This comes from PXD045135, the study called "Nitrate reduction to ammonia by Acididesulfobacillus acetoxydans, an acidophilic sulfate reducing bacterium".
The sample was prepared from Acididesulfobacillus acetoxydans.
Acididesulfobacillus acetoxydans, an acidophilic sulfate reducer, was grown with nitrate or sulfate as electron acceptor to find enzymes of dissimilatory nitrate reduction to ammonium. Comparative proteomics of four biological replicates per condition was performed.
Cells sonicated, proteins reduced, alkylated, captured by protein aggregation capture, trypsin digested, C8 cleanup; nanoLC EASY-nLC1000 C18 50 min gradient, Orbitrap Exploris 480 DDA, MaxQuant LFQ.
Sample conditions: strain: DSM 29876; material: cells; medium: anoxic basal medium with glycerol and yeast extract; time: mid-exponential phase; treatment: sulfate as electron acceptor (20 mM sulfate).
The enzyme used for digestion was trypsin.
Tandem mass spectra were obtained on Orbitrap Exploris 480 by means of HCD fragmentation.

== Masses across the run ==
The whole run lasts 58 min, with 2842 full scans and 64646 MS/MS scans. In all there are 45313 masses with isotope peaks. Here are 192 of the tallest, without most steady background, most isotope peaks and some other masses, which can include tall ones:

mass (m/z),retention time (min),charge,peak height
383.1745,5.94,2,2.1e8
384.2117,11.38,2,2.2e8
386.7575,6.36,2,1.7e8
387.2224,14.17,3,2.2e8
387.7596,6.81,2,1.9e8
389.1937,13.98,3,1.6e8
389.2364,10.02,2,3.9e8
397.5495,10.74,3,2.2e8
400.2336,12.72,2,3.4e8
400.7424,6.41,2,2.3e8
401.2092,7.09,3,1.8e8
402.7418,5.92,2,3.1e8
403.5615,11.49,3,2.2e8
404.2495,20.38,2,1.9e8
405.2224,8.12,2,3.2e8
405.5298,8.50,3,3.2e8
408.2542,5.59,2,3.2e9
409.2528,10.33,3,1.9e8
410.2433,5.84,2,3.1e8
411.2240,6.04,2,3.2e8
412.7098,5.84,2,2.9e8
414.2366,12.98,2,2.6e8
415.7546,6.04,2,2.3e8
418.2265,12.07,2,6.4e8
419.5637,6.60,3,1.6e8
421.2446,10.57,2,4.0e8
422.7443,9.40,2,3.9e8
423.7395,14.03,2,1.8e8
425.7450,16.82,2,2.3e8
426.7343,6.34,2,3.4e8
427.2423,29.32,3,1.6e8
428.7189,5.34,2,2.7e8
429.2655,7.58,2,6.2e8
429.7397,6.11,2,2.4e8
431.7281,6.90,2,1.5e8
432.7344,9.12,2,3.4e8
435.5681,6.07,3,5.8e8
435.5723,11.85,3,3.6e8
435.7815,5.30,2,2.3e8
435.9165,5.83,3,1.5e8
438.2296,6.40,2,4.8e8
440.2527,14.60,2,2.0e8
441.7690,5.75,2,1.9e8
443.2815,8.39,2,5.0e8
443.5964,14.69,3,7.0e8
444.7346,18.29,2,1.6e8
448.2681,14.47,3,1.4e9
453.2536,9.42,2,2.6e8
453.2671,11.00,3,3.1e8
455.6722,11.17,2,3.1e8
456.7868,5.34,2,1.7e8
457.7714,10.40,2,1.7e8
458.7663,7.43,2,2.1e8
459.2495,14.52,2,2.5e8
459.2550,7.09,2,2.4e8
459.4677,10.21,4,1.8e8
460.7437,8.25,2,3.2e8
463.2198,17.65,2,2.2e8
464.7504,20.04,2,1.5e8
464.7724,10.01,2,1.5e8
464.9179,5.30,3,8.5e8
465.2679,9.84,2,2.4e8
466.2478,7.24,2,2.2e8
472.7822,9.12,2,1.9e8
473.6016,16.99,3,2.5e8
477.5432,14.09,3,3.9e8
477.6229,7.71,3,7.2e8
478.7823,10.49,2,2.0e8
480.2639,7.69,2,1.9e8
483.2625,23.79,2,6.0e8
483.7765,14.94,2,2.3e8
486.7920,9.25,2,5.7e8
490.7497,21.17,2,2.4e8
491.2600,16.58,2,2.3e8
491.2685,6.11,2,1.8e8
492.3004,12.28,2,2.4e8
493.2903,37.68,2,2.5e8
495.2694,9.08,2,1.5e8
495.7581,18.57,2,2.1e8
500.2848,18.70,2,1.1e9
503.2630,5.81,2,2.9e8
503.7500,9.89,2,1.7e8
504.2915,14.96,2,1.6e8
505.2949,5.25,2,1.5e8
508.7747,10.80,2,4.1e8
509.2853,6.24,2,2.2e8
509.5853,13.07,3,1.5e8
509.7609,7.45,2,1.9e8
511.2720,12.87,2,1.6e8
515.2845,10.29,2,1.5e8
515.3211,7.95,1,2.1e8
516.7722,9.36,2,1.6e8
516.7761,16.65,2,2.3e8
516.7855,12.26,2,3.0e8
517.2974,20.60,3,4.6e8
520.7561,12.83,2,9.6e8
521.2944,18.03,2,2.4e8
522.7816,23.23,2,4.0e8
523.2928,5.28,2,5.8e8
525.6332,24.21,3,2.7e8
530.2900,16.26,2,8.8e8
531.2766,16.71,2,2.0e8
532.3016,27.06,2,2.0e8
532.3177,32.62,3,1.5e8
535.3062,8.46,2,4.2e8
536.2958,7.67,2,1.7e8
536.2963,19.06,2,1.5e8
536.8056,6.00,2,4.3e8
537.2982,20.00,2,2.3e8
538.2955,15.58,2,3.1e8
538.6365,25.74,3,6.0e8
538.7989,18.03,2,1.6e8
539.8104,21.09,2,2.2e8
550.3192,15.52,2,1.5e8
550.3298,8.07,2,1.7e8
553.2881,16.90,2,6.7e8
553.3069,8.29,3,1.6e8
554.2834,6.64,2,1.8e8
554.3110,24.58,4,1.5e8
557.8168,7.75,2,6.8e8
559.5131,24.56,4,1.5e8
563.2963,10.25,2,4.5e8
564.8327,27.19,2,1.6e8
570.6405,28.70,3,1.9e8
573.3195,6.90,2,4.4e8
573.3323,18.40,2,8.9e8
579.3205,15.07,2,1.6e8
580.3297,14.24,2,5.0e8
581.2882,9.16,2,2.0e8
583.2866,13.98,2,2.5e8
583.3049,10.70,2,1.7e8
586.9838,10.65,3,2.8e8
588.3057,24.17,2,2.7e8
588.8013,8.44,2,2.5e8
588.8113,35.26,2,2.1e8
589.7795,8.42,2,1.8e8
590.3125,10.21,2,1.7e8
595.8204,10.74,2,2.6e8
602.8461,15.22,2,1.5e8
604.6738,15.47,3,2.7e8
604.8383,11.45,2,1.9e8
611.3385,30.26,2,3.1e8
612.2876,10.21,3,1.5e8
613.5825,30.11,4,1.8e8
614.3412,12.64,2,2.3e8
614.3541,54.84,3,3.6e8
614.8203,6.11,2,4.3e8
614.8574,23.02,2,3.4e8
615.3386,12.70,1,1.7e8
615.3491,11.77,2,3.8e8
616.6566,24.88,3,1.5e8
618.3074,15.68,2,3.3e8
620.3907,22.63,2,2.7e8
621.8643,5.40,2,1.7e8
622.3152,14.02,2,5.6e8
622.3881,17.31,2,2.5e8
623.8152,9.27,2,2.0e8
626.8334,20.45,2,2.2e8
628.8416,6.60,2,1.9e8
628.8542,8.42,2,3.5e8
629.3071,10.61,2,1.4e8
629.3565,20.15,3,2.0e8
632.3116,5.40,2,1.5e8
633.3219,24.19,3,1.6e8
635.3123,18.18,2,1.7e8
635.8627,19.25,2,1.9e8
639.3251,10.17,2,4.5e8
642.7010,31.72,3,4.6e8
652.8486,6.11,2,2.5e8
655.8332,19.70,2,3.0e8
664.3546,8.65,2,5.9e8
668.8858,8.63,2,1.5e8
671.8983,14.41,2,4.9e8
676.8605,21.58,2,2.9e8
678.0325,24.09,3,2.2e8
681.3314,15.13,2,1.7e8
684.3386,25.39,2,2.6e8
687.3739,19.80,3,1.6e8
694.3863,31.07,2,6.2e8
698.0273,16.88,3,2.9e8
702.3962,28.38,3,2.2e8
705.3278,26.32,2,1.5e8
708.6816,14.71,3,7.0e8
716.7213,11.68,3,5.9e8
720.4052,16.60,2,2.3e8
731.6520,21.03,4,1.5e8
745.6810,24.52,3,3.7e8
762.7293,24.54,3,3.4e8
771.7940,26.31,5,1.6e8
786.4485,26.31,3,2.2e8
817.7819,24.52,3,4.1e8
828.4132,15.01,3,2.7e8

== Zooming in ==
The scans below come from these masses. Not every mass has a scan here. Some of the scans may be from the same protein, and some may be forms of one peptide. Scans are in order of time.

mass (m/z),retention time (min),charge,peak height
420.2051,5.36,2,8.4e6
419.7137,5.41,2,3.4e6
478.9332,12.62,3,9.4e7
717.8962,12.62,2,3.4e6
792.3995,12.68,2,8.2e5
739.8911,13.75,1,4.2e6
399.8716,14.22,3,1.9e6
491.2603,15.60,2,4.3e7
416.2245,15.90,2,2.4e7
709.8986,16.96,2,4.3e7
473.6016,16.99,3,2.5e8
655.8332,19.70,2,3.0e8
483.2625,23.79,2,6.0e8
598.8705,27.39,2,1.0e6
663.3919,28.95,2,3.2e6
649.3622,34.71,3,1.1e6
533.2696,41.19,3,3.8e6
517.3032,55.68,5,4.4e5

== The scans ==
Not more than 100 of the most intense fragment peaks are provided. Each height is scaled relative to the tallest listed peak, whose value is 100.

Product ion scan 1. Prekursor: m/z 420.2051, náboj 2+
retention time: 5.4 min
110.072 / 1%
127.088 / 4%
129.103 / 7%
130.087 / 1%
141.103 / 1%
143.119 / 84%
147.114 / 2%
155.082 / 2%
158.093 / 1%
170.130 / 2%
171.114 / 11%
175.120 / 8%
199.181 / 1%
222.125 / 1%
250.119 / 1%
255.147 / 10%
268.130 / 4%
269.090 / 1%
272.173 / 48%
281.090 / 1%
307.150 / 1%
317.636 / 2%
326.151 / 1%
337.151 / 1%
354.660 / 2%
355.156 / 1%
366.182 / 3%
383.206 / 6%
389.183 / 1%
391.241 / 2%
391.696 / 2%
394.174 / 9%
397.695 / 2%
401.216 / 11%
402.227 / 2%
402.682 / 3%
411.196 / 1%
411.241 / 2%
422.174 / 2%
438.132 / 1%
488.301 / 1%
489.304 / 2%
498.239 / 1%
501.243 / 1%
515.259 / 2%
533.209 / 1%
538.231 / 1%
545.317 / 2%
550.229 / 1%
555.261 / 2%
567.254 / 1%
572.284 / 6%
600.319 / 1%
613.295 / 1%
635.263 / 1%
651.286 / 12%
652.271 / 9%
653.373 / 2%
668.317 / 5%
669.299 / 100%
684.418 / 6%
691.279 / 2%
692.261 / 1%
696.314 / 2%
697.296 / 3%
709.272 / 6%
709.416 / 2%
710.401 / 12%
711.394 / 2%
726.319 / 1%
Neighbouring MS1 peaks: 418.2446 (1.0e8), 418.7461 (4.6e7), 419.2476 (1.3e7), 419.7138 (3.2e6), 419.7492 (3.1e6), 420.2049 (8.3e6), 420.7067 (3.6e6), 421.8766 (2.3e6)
Assigned peaks: 175.120: y1 +R; 272.173: y2 +P; 401.216: y3 +E; 515.259: y4 +N; 572.284: y5 +G; 669.299: y6 +N(-nh3); 391.696: y7 2+ +I; 171.114: b2 +GI; 268.130: b3 +N(-nh3); 158.093: y1-NH3; 255.147: y2-NH3; 383.206: y3-H2O; 498.239: y4-NH3; 555.261: y5-NH3; 651.286: y6-H2O; 652.271: y6-NH3; 326.151: y6-H2O 2+; 250.119: b3-H2O; 550.229: b6-H2O; 143.119: a2; 411.196: precursor-H2O 2+; 269.090: int(N(-nh3)GN)
Match: GIN(-nh3)GNEPR
ID confidence: fair, 75%
Other candidates: none close
From: Electron transfer flavoprotein subunit beta (DEACI_0459, A0A8S0X370), if the peptide is right

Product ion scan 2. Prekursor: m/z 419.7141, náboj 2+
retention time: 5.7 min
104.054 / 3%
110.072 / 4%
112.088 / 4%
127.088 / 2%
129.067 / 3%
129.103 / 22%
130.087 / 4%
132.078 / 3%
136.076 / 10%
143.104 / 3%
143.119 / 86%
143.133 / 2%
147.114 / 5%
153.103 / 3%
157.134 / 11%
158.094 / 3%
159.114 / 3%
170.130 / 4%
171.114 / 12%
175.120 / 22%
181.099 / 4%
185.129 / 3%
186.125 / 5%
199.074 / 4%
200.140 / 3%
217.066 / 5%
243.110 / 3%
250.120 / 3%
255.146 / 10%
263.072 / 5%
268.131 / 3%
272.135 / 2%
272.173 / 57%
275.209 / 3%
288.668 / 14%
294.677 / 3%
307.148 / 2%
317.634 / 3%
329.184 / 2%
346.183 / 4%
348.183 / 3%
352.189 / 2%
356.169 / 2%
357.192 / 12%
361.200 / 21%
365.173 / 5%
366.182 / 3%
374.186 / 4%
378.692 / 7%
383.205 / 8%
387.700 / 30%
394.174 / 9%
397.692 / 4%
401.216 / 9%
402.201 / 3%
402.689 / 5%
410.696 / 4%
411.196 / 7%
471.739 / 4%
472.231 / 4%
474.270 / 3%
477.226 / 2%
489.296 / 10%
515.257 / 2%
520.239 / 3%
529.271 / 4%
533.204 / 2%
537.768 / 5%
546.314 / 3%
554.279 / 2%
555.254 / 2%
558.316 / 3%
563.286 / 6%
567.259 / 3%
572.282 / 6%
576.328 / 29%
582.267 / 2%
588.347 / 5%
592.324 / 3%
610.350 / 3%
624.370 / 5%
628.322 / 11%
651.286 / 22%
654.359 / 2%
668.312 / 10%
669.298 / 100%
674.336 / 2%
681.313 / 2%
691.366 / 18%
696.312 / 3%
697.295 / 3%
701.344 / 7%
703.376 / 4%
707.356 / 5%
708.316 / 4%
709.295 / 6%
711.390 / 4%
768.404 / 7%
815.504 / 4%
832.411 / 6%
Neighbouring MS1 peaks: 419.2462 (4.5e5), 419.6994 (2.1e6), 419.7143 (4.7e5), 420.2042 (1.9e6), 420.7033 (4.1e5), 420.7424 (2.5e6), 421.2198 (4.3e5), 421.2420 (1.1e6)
Assigned peaks: no assignments
Match: unidentified

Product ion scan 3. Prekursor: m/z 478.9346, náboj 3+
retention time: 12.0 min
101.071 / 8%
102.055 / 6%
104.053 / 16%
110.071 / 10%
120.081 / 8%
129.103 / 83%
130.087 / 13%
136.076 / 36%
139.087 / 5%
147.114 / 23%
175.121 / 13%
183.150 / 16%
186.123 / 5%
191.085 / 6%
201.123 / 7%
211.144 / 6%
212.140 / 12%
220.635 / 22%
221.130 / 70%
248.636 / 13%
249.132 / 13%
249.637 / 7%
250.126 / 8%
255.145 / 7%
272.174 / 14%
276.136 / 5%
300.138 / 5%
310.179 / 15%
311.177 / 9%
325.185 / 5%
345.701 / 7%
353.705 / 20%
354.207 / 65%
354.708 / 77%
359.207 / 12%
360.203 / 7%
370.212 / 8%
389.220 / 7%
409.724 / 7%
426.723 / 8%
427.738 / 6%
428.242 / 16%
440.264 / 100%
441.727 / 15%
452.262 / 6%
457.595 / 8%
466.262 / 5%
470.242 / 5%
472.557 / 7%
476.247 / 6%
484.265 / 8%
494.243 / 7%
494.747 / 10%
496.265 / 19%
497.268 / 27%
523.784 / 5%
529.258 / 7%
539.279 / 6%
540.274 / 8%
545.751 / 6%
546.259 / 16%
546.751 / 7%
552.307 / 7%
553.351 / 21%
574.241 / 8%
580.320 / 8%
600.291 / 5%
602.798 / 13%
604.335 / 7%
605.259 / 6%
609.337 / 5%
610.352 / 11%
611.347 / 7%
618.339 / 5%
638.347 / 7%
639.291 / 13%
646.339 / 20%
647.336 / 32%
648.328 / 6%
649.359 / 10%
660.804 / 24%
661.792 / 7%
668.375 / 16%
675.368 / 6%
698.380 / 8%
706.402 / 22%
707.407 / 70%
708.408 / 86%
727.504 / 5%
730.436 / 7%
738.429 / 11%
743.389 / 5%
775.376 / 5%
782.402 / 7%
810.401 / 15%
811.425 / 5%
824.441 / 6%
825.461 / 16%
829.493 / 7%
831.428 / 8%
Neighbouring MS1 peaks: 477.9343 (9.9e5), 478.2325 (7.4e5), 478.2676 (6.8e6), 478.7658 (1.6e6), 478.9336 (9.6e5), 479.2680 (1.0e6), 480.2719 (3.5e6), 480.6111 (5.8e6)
Assigned peaks: 175.121: y1 +R; 272.174: y2 +P; 440.264: y4 +PA; 220.635: y4 2+; 553.351: y5 +L; 668.375: y6 +D; 831.428: y7 +Y; 523.784: y9 2+ +SK; 580.320: y10 2+ +I; 276.136: b2 +M(ox)K; 389.220: b3 +I; 476.247: b4 +S; 441.727: b7 2+ +KYD; 255.145: y2-NH3; 212.140: b2-CH4SO; 104.053: immonium M; 136.076: immonium Y
Match: M(ox)KISKYDLPAPR
ID confidence: firm, 99%
Other candidates: none close
From: Electron transfer flavoprotein subunit beta (DEACI_0459, A0A8S0X370)

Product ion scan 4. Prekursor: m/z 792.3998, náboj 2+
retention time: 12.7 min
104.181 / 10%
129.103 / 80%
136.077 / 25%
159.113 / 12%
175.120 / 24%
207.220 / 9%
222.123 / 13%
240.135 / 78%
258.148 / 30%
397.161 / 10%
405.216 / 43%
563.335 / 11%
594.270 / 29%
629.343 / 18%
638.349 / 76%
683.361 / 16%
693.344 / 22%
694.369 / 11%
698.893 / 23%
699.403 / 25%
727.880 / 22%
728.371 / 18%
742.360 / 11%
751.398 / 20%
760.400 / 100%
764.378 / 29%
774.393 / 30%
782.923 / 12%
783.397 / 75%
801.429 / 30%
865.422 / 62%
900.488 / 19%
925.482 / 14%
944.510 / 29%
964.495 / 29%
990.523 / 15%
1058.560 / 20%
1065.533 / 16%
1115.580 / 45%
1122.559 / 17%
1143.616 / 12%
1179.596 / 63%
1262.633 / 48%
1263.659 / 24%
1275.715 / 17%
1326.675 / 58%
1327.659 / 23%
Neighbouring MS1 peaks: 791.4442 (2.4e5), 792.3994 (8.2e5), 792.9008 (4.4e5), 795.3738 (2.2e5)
Assigned peaks: 175.120: y1 +R; 594.270: y6; 693.344: y7 +V; 764.378: y8 +A; 865.422: y9 +T; 964.495: y10 +V; 1065.533: y11 +T; 1122.559: y12 +G; 1179.596: y13 +G; 1326.675: y14 +F; 727.880: y15 2+ +K; 258.148: b2 +EK; 405.216: b3 +F; 990.523: b10; 629.343: y7-CH4SO; 801.429: y9-CH4SO; 1058.560: y12-CH4SO; 240.135: b2-H2O; 760.400: precursor-CH4SO 2+; 783.397: precursor-H2O 2+
Match: EKFGGTVTAVSM(ox)GGAR
ID confidence: firm, 99%
Other candidates: none close
From: Electron transfer flavoprotein subunit beta (DEACI_0459, A0A8S0X370)

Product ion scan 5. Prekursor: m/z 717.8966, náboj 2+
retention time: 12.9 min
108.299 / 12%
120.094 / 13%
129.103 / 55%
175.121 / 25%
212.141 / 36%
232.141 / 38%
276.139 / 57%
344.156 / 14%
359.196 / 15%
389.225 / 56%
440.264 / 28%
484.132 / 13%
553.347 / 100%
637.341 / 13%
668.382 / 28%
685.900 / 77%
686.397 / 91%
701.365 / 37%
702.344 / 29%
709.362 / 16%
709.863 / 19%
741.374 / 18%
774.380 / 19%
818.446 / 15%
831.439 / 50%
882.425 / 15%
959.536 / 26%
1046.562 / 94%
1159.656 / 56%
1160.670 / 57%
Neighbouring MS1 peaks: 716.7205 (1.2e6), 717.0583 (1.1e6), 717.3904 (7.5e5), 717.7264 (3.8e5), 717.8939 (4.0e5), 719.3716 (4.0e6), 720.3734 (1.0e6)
The same neutral mass as scan 3, at another charge. Recurring here: scan 3's b2, b3, y1, y4, y5, y6 and y7.
Assigned peaks: 175.121: y1 +R; 440.264: y4 +PAP; 553.347: y5 +L; 668.382: y6 +D; 831.439: y7 +Y; 959.536: y8 +K; 1046.562: y9 +S; 1159.656: y10 +I; 276.139: b2 +M(ox)K; 389.225: b3 +I; 212.141: b2-CH4SO; 818.446: b7-CH4SO; 685.900: precursor-CH4SO 2+; 686.397: precursor-CH4SO 2+ isotope
Match: M(ox)KISKYDLPAPR
ID confidence: firm, 99%
Other candidates: none close
From: Electron transfer flavoprotein subunit beta (DEACI_0459, A0A8S0X370)

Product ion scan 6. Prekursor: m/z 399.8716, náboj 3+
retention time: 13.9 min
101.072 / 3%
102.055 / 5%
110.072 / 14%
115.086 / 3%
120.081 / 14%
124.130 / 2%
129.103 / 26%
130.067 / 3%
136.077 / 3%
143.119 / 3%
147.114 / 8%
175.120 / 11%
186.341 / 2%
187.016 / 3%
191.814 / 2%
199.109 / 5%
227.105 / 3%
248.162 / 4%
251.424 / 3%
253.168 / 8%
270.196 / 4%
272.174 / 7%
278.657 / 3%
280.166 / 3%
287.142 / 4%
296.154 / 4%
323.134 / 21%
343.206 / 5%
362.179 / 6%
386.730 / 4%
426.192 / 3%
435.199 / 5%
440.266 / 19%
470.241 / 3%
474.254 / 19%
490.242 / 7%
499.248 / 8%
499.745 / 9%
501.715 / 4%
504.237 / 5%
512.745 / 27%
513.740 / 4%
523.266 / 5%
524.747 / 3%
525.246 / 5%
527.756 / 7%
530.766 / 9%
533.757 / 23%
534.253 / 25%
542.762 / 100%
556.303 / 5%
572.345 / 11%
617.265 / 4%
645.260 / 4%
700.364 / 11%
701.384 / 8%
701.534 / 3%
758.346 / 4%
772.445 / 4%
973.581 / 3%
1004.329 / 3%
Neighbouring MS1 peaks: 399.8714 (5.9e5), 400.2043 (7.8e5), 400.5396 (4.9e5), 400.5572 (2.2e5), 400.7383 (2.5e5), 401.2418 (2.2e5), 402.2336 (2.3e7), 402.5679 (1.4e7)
Against scan 3, this peptide measures about 237.19 Da lighter. Shared peaks include scan 3's y1, y2 and y4. Moved by the same mass, divided by the ion's charge: scan 3's b7 2+ to 323.134 (b5 2+ here).
Assigned peaks: 175.120: y1 +R; 272.174: y2 +P; 440.266: y4 +PA; 435.199: y7 2+ +YD(ca)L; 499.248: y8 2+ +K; 542.762: y9 2+ +S; 362.179: y9 3+; 645.260: b5; 323.134: b5 2+; 758.346: b6 +L; 426.192: y7-H2O 2+; 490.242: y8-H2O 2+; 533.757: y9-H2O 2+; 534.253: y9-NH3 2+; 617.265: a5; 136.077: immonium Y; 499.745: y8 2+ isotope
Match: ISKYDLPAPR plus a calcium ion in place of two protons (+37.947 Da), site not determined
ID confidence: good, 90%
Other candidates: none close
From: Electron transfer flavoprotein subunit beta (DEACI_0459, A0A8S0X370)

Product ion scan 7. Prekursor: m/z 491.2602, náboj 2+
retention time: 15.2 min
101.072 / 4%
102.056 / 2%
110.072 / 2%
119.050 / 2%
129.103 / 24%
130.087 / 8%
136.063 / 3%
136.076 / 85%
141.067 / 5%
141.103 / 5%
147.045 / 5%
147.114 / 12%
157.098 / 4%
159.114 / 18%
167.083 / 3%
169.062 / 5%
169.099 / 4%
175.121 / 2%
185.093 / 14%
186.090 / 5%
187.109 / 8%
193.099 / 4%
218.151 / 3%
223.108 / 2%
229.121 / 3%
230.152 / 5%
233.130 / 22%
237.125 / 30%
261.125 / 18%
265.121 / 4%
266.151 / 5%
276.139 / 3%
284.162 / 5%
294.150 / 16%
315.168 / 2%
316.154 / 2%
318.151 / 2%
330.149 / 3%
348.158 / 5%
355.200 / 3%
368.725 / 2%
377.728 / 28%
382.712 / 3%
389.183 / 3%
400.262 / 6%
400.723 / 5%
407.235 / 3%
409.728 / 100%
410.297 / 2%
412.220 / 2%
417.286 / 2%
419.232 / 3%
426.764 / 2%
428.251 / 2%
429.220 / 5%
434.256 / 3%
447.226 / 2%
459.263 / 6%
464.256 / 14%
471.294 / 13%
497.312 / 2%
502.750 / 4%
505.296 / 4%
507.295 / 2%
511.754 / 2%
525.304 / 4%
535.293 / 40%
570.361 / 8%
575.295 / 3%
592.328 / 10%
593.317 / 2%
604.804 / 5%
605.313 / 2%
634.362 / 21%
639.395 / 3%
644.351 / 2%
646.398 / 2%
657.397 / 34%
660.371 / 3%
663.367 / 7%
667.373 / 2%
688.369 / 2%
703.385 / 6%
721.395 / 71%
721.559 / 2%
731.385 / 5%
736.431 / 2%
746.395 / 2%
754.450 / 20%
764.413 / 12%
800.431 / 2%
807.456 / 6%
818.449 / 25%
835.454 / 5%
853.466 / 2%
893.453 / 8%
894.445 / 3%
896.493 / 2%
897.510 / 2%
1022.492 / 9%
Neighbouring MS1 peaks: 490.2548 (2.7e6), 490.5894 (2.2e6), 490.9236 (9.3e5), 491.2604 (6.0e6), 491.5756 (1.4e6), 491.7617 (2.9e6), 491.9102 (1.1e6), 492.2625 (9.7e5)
Assigned peaks: 147.114: y1 +K; 294.150: y2 +M(ox); 407.235: y3 +I; 464.256: y4 +G; 535.293: y5 +A; 634.362: y6 +V; 721.395: y7 +S; 818.449: y8 +P; 409.728: y8 2+; 261.125: b2 +YP; 348.158: b3 +S; 447.226: b4 +V; 688.369: b7 +AGI; 129.103: y1-H2O; 130.087: y1-NH3; 230.152: y2-CH4SO; 276.139: y2-H2O; 471.294: y5-CH4SO; 570.361: y6-CH4SO; 657.397: y7-CH4SO; 703.385: y7-H2O; 754.450: y8-CH4SO; 800.431: y8-H2O; 377.728: y8-CH4SO 2+; 400.723: y8-H2O 2+; 330.149: b3-H2O; 429.220: b4-H2O; 233.130: a2; 419.232: a4; 660.371: a7; 459.263: precursor-CH4SO 2+; 157.098: int(PS-CO); 159.114: int(SV-CO); 167.083: int(PS-H2O); 169.099: int(SV-H2O); 185.093: int(PS); 187.109: int(SV); 266.151: int(PSV-H2O); 284.162: int(PSV); 315.168: int(SVAG); 318.151: int(GIM(ox)); 355.200: int(PSVA); 412.220: int(PSVAG); 525.304: int(PSVAGI); 136.076: immonium Y
Match: YPSVAGIM(ox)K
ID confidence: firm, 99%
Other candidates: none close
From: Electron transfer flavoprotein subunit beta (DEACI_0459, A0A8S0X370)
Further peaks fit a co-eluting peptide: TYSVEETASAMRK (3+, m/z 491.57): 265.121: b2; 434.256: y3; 505.296: y4; 592.328: y5; 663.367: y6; 764.413: y7; 893.453: y8; 1022.492: y9

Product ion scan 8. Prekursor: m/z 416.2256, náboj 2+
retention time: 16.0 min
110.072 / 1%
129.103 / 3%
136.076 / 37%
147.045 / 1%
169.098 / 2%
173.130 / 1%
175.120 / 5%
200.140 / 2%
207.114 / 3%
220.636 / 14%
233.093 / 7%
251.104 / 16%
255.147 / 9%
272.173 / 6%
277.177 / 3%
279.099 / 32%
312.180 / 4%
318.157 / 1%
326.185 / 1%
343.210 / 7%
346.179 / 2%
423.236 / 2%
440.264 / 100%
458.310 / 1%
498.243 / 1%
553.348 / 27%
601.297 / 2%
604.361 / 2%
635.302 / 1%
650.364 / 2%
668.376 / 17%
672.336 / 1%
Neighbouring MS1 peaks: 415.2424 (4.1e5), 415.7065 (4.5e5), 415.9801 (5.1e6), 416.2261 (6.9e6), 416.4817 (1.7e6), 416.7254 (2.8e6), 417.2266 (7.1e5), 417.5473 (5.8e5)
Compared with scan 6, the neutral mass is about 366.16 Da lighter. The peaks in common include that scan's y1, y2 and y4. Moved by the same mass: scan 6's b5 to 279.099 (b2 here).
Assigned peaks: 175.120: y1 +R; 272.173: y2 +P; 343.210: y3 +A; 440.264: y4 +P; 220.636: y4 2+; 553.348: y5 +L; 277.177: y5 2+; 668.376: y6 +D; 279.099: b2 +YD; 255.147: y2-NH3; 326.185: y3-NH3; 423.236: y4-NH3; 650.364: y6-H2O; 251.104: a2; 169.098: int(PA); 136.076: immonium Y
Match: YDLPAPR
ID confidence: firm, 99%
Other candidates: none close
From: Electron transfer flavoprotein subunit beta (DEACI_0459, A0A8S0X370)
Further peaks fit a co-eluting peptide: SLREDALKLHADHR (4+, m/z 415.98): 312.180: y2; 498.243: y4; 601.297: b5; 635.302: y5; 672.336: b6

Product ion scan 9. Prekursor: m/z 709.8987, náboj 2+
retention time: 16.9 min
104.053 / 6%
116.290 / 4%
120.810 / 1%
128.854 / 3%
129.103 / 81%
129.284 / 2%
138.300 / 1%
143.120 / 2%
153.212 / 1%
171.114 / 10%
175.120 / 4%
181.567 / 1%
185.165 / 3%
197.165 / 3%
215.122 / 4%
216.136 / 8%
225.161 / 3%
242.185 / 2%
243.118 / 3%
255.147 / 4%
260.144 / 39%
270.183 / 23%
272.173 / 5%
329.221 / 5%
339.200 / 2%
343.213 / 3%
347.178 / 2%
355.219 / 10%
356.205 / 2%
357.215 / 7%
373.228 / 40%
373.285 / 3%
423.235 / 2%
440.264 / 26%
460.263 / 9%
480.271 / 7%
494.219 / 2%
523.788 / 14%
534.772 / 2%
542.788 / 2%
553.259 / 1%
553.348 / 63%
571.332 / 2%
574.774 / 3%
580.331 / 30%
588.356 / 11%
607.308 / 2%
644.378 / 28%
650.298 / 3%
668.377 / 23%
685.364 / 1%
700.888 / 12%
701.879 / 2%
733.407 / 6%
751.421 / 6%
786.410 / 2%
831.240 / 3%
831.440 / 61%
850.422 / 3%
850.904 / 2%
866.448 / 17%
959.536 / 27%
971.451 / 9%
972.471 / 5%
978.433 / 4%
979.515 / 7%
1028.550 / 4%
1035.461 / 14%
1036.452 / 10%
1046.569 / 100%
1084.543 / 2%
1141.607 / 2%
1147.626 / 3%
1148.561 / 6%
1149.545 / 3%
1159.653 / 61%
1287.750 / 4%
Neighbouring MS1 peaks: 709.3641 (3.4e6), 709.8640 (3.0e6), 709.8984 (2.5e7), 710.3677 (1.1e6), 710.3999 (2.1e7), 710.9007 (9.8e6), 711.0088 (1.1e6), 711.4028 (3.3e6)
Compared with scan 5, the neutral mass is about 16.00 Da lighter. The peaks in common include scan 5's y1, y4, y5, y6, y7, y8, y9 and y10. Moved by the same mass: that scan's b2 to 260.144, b3 to 373.228.
Assigned peaks: 175.120: y1 +R; 272.173: y2 +P; 343.213: y3 +A; 440.264: y4 +P; 553.348: y5 +L; 668.377: y6 +D; 831.440: y7 +Y; 959.536: y8 +K; 480.271: y8 2+; 1046.569: y9 +S; 523.788: y9 2+; 1159.653: y10 +I; 580.331: y10 2+; 1287.750: y11 +K; 644.378: y11 2+; 260.144: b2 +MK; 373.228: b3 +I; 460.263: b4 +S; 588.356: b5 +K; 751.421: b6 +Y; 866.448: b7 +D; 1147.626: b10 +LPA; 255.147: y2-NH3; 423.235: y4-NH3; 1028.550: y9-H2O; 243.118: b2-NH3; 355.219: b3-H2O; 356.205: b3-NH3; 571.332: b5-NH3; 733.407: b6-H2O; 700.888: precursor-H2O 2+; 216.136: int(SK); 242.185: int(KI); 329.221: int(KIS); 104.053: immonium M
Match: MKISKYDLPAPR
ID confidence: firm, 99%
Other candidates: none close
From: Electron transfer flavoprotein subunit beta (DEACI_0459, A0A8S0X370)
Further peaks fit a co-eluting peptide: VAVIGGGDVAM(ox)DAAR (2+, m/z 709.36): 171.114: b2; 270.183: b3; 650.298: y6; 978.433: y10; 1035.461: y11

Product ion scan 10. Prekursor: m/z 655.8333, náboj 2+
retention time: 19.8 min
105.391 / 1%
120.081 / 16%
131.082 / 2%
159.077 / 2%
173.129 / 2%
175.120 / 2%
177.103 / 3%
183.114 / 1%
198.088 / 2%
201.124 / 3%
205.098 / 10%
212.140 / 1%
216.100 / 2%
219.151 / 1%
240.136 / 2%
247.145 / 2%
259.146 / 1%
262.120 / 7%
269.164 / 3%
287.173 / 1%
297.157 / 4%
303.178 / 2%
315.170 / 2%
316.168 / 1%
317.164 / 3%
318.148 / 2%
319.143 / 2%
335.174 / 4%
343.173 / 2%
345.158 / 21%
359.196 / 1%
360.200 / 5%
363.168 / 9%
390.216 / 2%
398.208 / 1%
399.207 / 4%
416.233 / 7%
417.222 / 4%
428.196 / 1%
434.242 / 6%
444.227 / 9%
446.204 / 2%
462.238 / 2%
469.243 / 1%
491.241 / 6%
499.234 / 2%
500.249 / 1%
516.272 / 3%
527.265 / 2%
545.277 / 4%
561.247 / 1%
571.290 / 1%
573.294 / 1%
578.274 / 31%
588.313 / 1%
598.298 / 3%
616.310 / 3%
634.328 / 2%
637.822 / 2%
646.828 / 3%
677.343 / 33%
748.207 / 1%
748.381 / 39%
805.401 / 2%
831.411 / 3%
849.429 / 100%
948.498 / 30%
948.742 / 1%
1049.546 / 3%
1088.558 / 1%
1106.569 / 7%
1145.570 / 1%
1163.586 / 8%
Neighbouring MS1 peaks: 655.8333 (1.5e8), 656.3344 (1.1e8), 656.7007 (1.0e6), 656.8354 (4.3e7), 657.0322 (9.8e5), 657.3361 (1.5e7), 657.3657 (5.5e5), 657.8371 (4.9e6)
Compared with scan 4, the neutral mass is about 273.13 Da lighter. Recurring here: that scan's y1. Shifted by that mass: scan 4's y8 to 491.241 (y5 here), y12 to 849.429 (y9 here).
Assigned peaks: 175.120: y1 +R; 303.178: y3 +GA; 360.200: y4 +G; 491.241: y5 +M; 578.274: y6 +S; 677.343: y7 +V; 748.381: y8 +A; 849.429: y9 +T; 948.498: y10 +V; 1049.546: y11 +T; 1106.569: y12 +G; 1163.586: y13 +G; 205.098: b2 +FG; 262.120: b3 +G; 363.168: b4 +T; 462.238: b5 +V; 634.328: b7 +TA; 343.173: y4-NH3; 561.247: y6-NH3; 831.411: y9-H2O; 516.272: y11-H2O 2+; 1088.558: y12-H2O; 1145.570: y13-H2O; 573.294: y13-H2O 2+; 345.158: b4-H2O; 444.227: b5-H2O; 545.277: b6-H2O; 616.310: b7-H2O; 177.103: a2; 335.174: a4; 434.242: a5; 646.828: precursor-H2O 2+; 131.082: int(GT-CO); 159.077: int(GT); 173.129: int(TV-CO); 183.114: int(TV-H2O); 198.088: int(GGT-H2O); 201.124: int(TV); 216.100: int(GGT); 315.170: int(GGTV); 318.148: int(VSM); 359.196: int(GTVT); 120.081: immonium F
Match: FGGTVTAVSMGGAR
ID confidence: firm, 99%
Other candidates: none close
From: Electron transfer flavoprotein subunit beta (DEACI_0459, A0A8S0X370)

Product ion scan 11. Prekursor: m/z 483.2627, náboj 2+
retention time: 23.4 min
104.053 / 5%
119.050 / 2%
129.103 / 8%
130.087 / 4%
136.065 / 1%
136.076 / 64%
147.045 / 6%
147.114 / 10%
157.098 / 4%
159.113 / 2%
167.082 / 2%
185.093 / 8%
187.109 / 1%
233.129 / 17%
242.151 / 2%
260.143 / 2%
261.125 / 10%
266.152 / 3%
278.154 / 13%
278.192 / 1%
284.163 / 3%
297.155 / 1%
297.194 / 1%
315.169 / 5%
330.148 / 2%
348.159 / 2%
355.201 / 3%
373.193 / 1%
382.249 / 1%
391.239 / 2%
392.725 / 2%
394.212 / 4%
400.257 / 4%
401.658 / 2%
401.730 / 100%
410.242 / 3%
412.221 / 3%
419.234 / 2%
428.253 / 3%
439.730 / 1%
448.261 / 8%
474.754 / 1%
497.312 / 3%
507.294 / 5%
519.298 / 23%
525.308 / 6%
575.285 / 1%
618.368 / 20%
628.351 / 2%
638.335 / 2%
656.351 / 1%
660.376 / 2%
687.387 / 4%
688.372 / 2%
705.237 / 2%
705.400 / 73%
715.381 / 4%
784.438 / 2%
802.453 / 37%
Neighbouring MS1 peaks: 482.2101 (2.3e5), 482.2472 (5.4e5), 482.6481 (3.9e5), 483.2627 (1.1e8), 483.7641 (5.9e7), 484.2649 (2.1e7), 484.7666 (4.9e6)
Against scan 7, the neutral mass is about 16.00 Da lighter. Shared peaks include that scan's b2, b3, b7 and y1. Moved by the same mass: that scan's y2 to 278.154, y3 to 391.239, y4 to 448.261, y5 to 519.298, y6 to 618.368.
Assigned peaks: 147.114: y1 +K; 278.154: y2 +M; 391.239: y3 +I; 448.261: y4 +G; 519.298: y5 +A; 618.368: y6 +V; 705.400: y7 +S; 802.453: y8 +P; 401.730: y8 2+; 261.125: b2 +YP; 348.159: b3 +S; 575.285: b6 +VAG; 688.372: b7 +I; 129.103: y1-H2O; 130.087: y1-NH3; 260.143: y2-H2O; 687.387: y7-H2O; 784.438: y8-H2O; 392.725: y8-H2O 2+; 330.148: b3-H2O; 233.129: a2; 660.376: a7; 474.754: precursor-NH3 2+; 157.098: int(PS-CO); 159.113: int(SV-CO); 167.082: int(PS-H2O); 185.093: int(PS); 187.109: int(SV); 242.151: int(AGI); 266.152: int(PSV-H2O); 284.163: int(PSV); 315.169: int(SVAG); 355.201: int(PSVA); 373.193: int(AGIM); 412.221: int(PSVAG); 525.308: int(PSVAGI); 104.053: immonium M; 136.076: immonium Y
Match: YPSVAGIMK
ID confidence: firm, 99%
Other candidates: none close
From: Electron transfer flavoprotein subunit beta (DEACI_0459, A0A8S0X370)

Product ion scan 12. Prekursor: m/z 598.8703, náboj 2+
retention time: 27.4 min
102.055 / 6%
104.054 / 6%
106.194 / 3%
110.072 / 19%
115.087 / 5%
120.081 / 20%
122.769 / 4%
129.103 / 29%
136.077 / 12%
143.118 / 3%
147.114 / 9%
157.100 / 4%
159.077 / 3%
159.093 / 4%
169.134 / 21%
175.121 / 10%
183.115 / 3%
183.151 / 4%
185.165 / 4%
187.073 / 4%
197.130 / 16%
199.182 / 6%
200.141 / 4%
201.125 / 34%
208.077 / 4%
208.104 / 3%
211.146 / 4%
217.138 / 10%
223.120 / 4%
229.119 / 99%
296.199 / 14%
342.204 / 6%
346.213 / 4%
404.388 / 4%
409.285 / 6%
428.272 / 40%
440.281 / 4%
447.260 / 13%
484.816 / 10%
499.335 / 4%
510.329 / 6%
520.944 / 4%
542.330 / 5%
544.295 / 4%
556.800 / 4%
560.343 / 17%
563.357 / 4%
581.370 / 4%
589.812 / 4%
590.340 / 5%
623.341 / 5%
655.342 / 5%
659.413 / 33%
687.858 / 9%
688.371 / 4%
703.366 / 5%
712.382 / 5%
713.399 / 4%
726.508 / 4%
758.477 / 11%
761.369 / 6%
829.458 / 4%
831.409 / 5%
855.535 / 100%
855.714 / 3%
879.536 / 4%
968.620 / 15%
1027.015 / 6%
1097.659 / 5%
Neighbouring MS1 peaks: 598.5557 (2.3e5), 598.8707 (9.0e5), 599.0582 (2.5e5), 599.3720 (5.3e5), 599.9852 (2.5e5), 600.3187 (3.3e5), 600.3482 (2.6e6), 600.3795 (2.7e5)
Assigned peaks: 147.114: y1 +K; 346.213: y3 +AQ; 447.260: y4 +T; 560.343: y5 +L; 659.413: y6 +V; 758.477: y7 +V; 855.535: y8 +P; 428.272: y8 2+; 968.620: y9 +L; 484.816: y9 2+; 1097.659: y10 +E; 229.119: b2 +VE; 342.204: b3 +L; 129.103: y1-H2O; 542.330: y5-H2O; 201.125: a2; 169.134: int(PV-CO); 183.151: int(LP-CO); 197.130: int(PV); 211.146: int(LP); 296.199: int(PVV); 409.285: int(LPVV); 510.329: int(PVVLT); 581.370: int(PVVLTA); 102.055: immonium E
Match: VELPVVLTAQK
ID confidence: firm, 99%
Other candidates: none close
From: Electron transfer flavoprotein subunit beta (DEACI_0459, A0A8S0X370)

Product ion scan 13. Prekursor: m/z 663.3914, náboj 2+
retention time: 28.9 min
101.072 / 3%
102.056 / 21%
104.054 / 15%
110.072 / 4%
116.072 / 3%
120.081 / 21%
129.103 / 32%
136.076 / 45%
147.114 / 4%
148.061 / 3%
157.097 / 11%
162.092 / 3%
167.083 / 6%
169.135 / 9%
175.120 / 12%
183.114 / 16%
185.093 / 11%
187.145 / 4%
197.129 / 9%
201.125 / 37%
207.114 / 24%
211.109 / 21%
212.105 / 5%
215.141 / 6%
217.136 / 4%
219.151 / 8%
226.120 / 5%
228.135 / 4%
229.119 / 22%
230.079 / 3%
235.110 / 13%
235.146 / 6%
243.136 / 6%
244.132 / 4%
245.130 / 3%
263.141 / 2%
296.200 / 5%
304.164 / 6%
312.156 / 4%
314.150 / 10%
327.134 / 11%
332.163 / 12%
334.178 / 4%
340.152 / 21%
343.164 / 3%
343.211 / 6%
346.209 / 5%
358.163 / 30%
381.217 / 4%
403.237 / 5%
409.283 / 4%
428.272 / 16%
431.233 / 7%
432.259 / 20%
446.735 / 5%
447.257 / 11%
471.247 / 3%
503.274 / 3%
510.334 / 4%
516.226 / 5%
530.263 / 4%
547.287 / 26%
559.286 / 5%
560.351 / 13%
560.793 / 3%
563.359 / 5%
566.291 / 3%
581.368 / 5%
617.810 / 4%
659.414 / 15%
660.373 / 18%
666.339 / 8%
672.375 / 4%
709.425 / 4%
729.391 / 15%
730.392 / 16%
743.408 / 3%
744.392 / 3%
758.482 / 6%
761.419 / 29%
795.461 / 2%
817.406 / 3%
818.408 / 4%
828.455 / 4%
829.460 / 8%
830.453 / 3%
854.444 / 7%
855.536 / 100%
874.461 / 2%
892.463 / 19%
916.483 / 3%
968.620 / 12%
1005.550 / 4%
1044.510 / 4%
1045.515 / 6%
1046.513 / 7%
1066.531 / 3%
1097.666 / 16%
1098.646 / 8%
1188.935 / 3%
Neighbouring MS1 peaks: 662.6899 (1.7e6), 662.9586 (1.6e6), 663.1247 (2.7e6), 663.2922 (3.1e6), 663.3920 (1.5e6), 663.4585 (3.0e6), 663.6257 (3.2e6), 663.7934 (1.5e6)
Against scan 12, this peptide measures about 129.04 Da heavier. The peaks in common include that scan's y4, y5, y6, y7, y8, y8 2+, y9 and y10. Moved by the same mass: that scan's b2 to 358.163 (b3 here), b3 to 471.247 (b4 here).
Assigned peaks: 147.114: y1 +K; 346.209: y3 +AQ; 447.257: y4 +T; 560.351: y5 +L; 659.414: y6 +V; 758.482: y7 +V; 855.536: y8 +P; 428.272: y8 2+; 968.620: y9 +L; 1097.666: y10 +E; 229.119: b2 +EV; 358.163: b3 +E; 471.247: b4 +L; 129.103: y1-H2O; 211.109: b2-H2O; 340.152: b3-H2O; 102.056: a1; 201.125: a2; 296.200: int(PVV); 409.283: int(LPVV); 510.334: int(PVVLT); 581.368: int(PVVLTA); 101.072: immonium Q
Match: EVELPVVLTAQK
ID confidence: firm, 99%
Other candidates: none close
From: Electron transfer flavoprotein subunit beta (DEACI_0459, A0A8S0X370)

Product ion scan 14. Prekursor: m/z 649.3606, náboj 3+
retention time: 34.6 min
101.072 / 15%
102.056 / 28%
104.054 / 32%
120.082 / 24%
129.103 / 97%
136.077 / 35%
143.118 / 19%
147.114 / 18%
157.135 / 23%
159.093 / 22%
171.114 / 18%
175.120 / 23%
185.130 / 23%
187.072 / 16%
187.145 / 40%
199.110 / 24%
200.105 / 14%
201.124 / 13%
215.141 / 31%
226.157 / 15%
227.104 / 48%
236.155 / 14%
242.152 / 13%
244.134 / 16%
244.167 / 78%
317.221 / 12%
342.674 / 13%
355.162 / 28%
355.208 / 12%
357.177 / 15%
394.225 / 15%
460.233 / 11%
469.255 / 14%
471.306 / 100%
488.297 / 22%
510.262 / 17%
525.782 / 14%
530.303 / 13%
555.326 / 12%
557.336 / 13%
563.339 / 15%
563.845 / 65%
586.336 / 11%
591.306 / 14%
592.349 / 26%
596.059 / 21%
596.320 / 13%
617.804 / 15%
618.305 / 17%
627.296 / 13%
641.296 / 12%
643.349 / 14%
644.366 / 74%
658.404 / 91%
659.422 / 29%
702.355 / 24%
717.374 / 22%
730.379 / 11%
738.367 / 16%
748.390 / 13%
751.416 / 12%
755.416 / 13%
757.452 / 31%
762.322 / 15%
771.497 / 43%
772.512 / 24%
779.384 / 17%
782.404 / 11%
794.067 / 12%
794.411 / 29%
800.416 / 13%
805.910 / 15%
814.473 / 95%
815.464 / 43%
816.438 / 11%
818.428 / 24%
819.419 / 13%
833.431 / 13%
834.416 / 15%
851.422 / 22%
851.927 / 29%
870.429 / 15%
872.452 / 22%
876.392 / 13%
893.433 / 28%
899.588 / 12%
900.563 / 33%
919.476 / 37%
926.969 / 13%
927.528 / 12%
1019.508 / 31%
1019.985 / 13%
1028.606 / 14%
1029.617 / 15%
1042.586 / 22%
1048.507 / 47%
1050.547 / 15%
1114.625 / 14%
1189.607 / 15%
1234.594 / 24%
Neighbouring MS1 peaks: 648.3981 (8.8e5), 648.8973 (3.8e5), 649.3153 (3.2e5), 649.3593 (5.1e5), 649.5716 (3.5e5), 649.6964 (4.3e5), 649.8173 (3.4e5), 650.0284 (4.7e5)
Assigned peaks: 147.114: y1 +K; 244.167: y2 +P; 557.336: y5 +ALE; 644.366: y6 +S; 757.452: y7 +L; 814.473: y8 +G; 1042.586: y10 +DL; 1019.508: b9; 510.262: b9 2+; 129.103: y1-H2O; 226.157: y2-H2O; 702.355: b6-H2O; 102.056: a1; 215.141: a2; 357.177: int(ADLG); 104.054: immonium M
Match: ELKTM(ox)TLADLGLSALEPK
ID confidence: firm, 99%
Other candidates: none close
From: Electron transfer flavoprotein subunit beta (DEACI_0459, A0A8S0X370)
Further peaks fit a co-eluting peptide: YKGLGEMNPEQLWETTMDPAKR (4+, m/z 649.32): 175.120: y1; 471.306: y4; 586.336: y5; 717.374: y6; 779.384: b7; 818.428: y7; 919.476: y8; 1234.594: y10

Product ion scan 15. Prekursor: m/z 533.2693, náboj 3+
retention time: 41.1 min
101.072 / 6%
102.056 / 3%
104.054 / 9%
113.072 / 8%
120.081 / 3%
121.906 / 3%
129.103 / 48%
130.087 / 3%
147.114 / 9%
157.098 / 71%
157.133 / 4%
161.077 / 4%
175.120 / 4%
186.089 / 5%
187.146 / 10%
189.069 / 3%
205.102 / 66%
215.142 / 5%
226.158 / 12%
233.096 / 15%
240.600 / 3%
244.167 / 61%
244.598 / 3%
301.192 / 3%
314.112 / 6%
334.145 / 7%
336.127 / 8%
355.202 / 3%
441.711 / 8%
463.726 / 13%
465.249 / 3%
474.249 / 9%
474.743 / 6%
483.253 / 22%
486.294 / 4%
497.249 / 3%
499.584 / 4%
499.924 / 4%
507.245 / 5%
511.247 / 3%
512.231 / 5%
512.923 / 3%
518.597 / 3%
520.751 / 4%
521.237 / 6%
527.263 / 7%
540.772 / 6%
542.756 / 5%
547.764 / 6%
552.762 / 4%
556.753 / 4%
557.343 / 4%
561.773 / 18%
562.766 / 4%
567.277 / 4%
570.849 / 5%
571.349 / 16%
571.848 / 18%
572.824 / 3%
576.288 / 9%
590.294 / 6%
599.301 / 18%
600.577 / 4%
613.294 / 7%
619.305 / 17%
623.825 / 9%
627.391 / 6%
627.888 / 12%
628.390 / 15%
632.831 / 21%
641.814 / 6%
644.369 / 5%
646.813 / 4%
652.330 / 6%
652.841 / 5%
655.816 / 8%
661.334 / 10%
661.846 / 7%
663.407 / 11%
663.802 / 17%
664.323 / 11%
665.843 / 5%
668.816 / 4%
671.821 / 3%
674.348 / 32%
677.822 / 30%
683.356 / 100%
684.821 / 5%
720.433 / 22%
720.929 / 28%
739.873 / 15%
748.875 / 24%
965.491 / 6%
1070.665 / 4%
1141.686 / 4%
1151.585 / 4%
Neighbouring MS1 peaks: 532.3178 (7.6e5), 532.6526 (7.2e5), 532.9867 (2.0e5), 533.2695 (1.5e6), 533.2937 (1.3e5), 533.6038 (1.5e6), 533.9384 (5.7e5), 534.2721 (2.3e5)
Assigned peaks: no assignments
Match: unassigned

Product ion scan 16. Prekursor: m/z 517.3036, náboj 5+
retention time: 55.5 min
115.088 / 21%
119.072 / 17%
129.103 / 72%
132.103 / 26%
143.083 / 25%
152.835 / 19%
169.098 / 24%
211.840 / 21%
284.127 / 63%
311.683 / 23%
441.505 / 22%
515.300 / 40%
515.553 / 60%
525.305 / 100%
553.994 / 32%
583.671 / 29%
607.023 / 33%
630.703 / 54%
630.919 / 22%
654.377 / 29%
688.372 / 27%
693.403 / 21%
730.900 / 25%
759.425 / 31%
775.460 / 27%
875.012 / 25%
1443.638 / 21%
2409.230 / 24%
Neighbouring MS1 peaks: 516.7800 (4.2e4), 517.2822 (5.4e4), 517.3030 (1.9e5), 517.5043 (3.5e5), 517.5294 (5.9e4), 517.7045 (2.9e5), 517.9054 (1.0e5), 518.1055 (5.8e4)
Assigned peaks: 132.103: y1 +L; 607.023: y16 3+; 630.703: y17 3+ +A; 654.377: y18 3+ +A; 525.305: b5; 311.683: b6 2+ +P; 693.403: b7 +A; 284.127: int(PGE)
Match: KIPGEPAAAAQELVRLLHEEAKVL
ID confidence: good, 90%
Other candidates: none close
From: Electron transfer flavoprotein subunit beta (DEACI_0459, A0A8S0X370)

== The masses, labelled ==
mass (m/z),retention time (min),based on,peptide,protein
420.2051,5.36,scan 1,GIN(-nh3)GNEPR (uncertain),"Electron transfer flavoprotein subunit beta (A0A8S0X370), if the peptide is right"
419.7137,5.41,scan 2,unassigned,-
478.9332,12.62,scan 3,M(ox)KISKYDLPAPR,Electron transfer flavoprotein subunit beta (A0A8S0X370)
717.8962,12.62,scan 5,M(ox)KISKYDLPAPR,Electron transfer flavoprotein subunit beta (A0A8S0X370)
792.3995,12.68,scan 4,EKFGGTVTAVSM(ox)GGAR,Electron transfer flavoprotein subunit beta (A0A8S0X370)
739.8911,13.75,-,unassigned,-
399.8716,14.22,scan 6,ISKYDLPAPR + a calcium ion in place of two protons (+37.947 Da) (site open),Electron transfer flavoprotein subunit beta (A0A8S0X370)
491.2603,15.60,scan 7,YPSVAGIM(ox)K,Electron transfer flavoprotein subunit beta (A0A8S0X370)
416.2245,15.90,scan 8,YDLPAPR,Electron transfer flavoprotein subunit beta (A0A8S0X370)
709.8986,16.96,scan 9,MKISKYDLPAPR,Electron transfer flavoprotein subunit beta (A0A8S0X370)
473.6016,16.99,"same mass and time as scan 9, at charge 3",MKISKYDLPAPR,Electron transfer flavoprotein subunit beta (A0A8S0X370)
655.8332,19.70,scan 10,FGGTVTAVSMGGAR,Electron transfer flavoprotein subunit beta (A0A8S0X370)
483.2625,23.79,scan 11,YPSVAGIMK,Electron transfer flavoprotein subunit beta (A0A8S0X370)
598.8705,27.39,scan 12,VELPVVLTAQK,Electron transfer flavoprotein subunit beta (A0A8S0X370)
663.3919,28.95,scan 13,EVELPVVLTAQK,Electron transfer flavoprotein subunit beta (A0A8S0X370)
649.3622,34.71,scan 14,ELKTM(ox)TLADLGLSALEPK,Electron transfer flavoprotein subunit beta (A0A8S0X370)
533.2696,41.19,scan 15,unassigned,-
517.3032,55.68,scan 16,KIPGEPAAAAQELVRLLHEEAKVL,Electron transfer flavoprotein subunit beta (A0A8S0X370)

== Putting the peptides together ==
- Scans 3, 4, 5, 6, 7, 8, 9, 10, 11, 12, 13, 14 and 16: 10 peptides of Electron transfer flavoprotein subunit beta (DEACI_0459, A0A8S0X370). These scans cover residues 50-65, 167-178, 187-195, 200-229 and 234-257 of its 257 residues. Scan 1 may belong here too.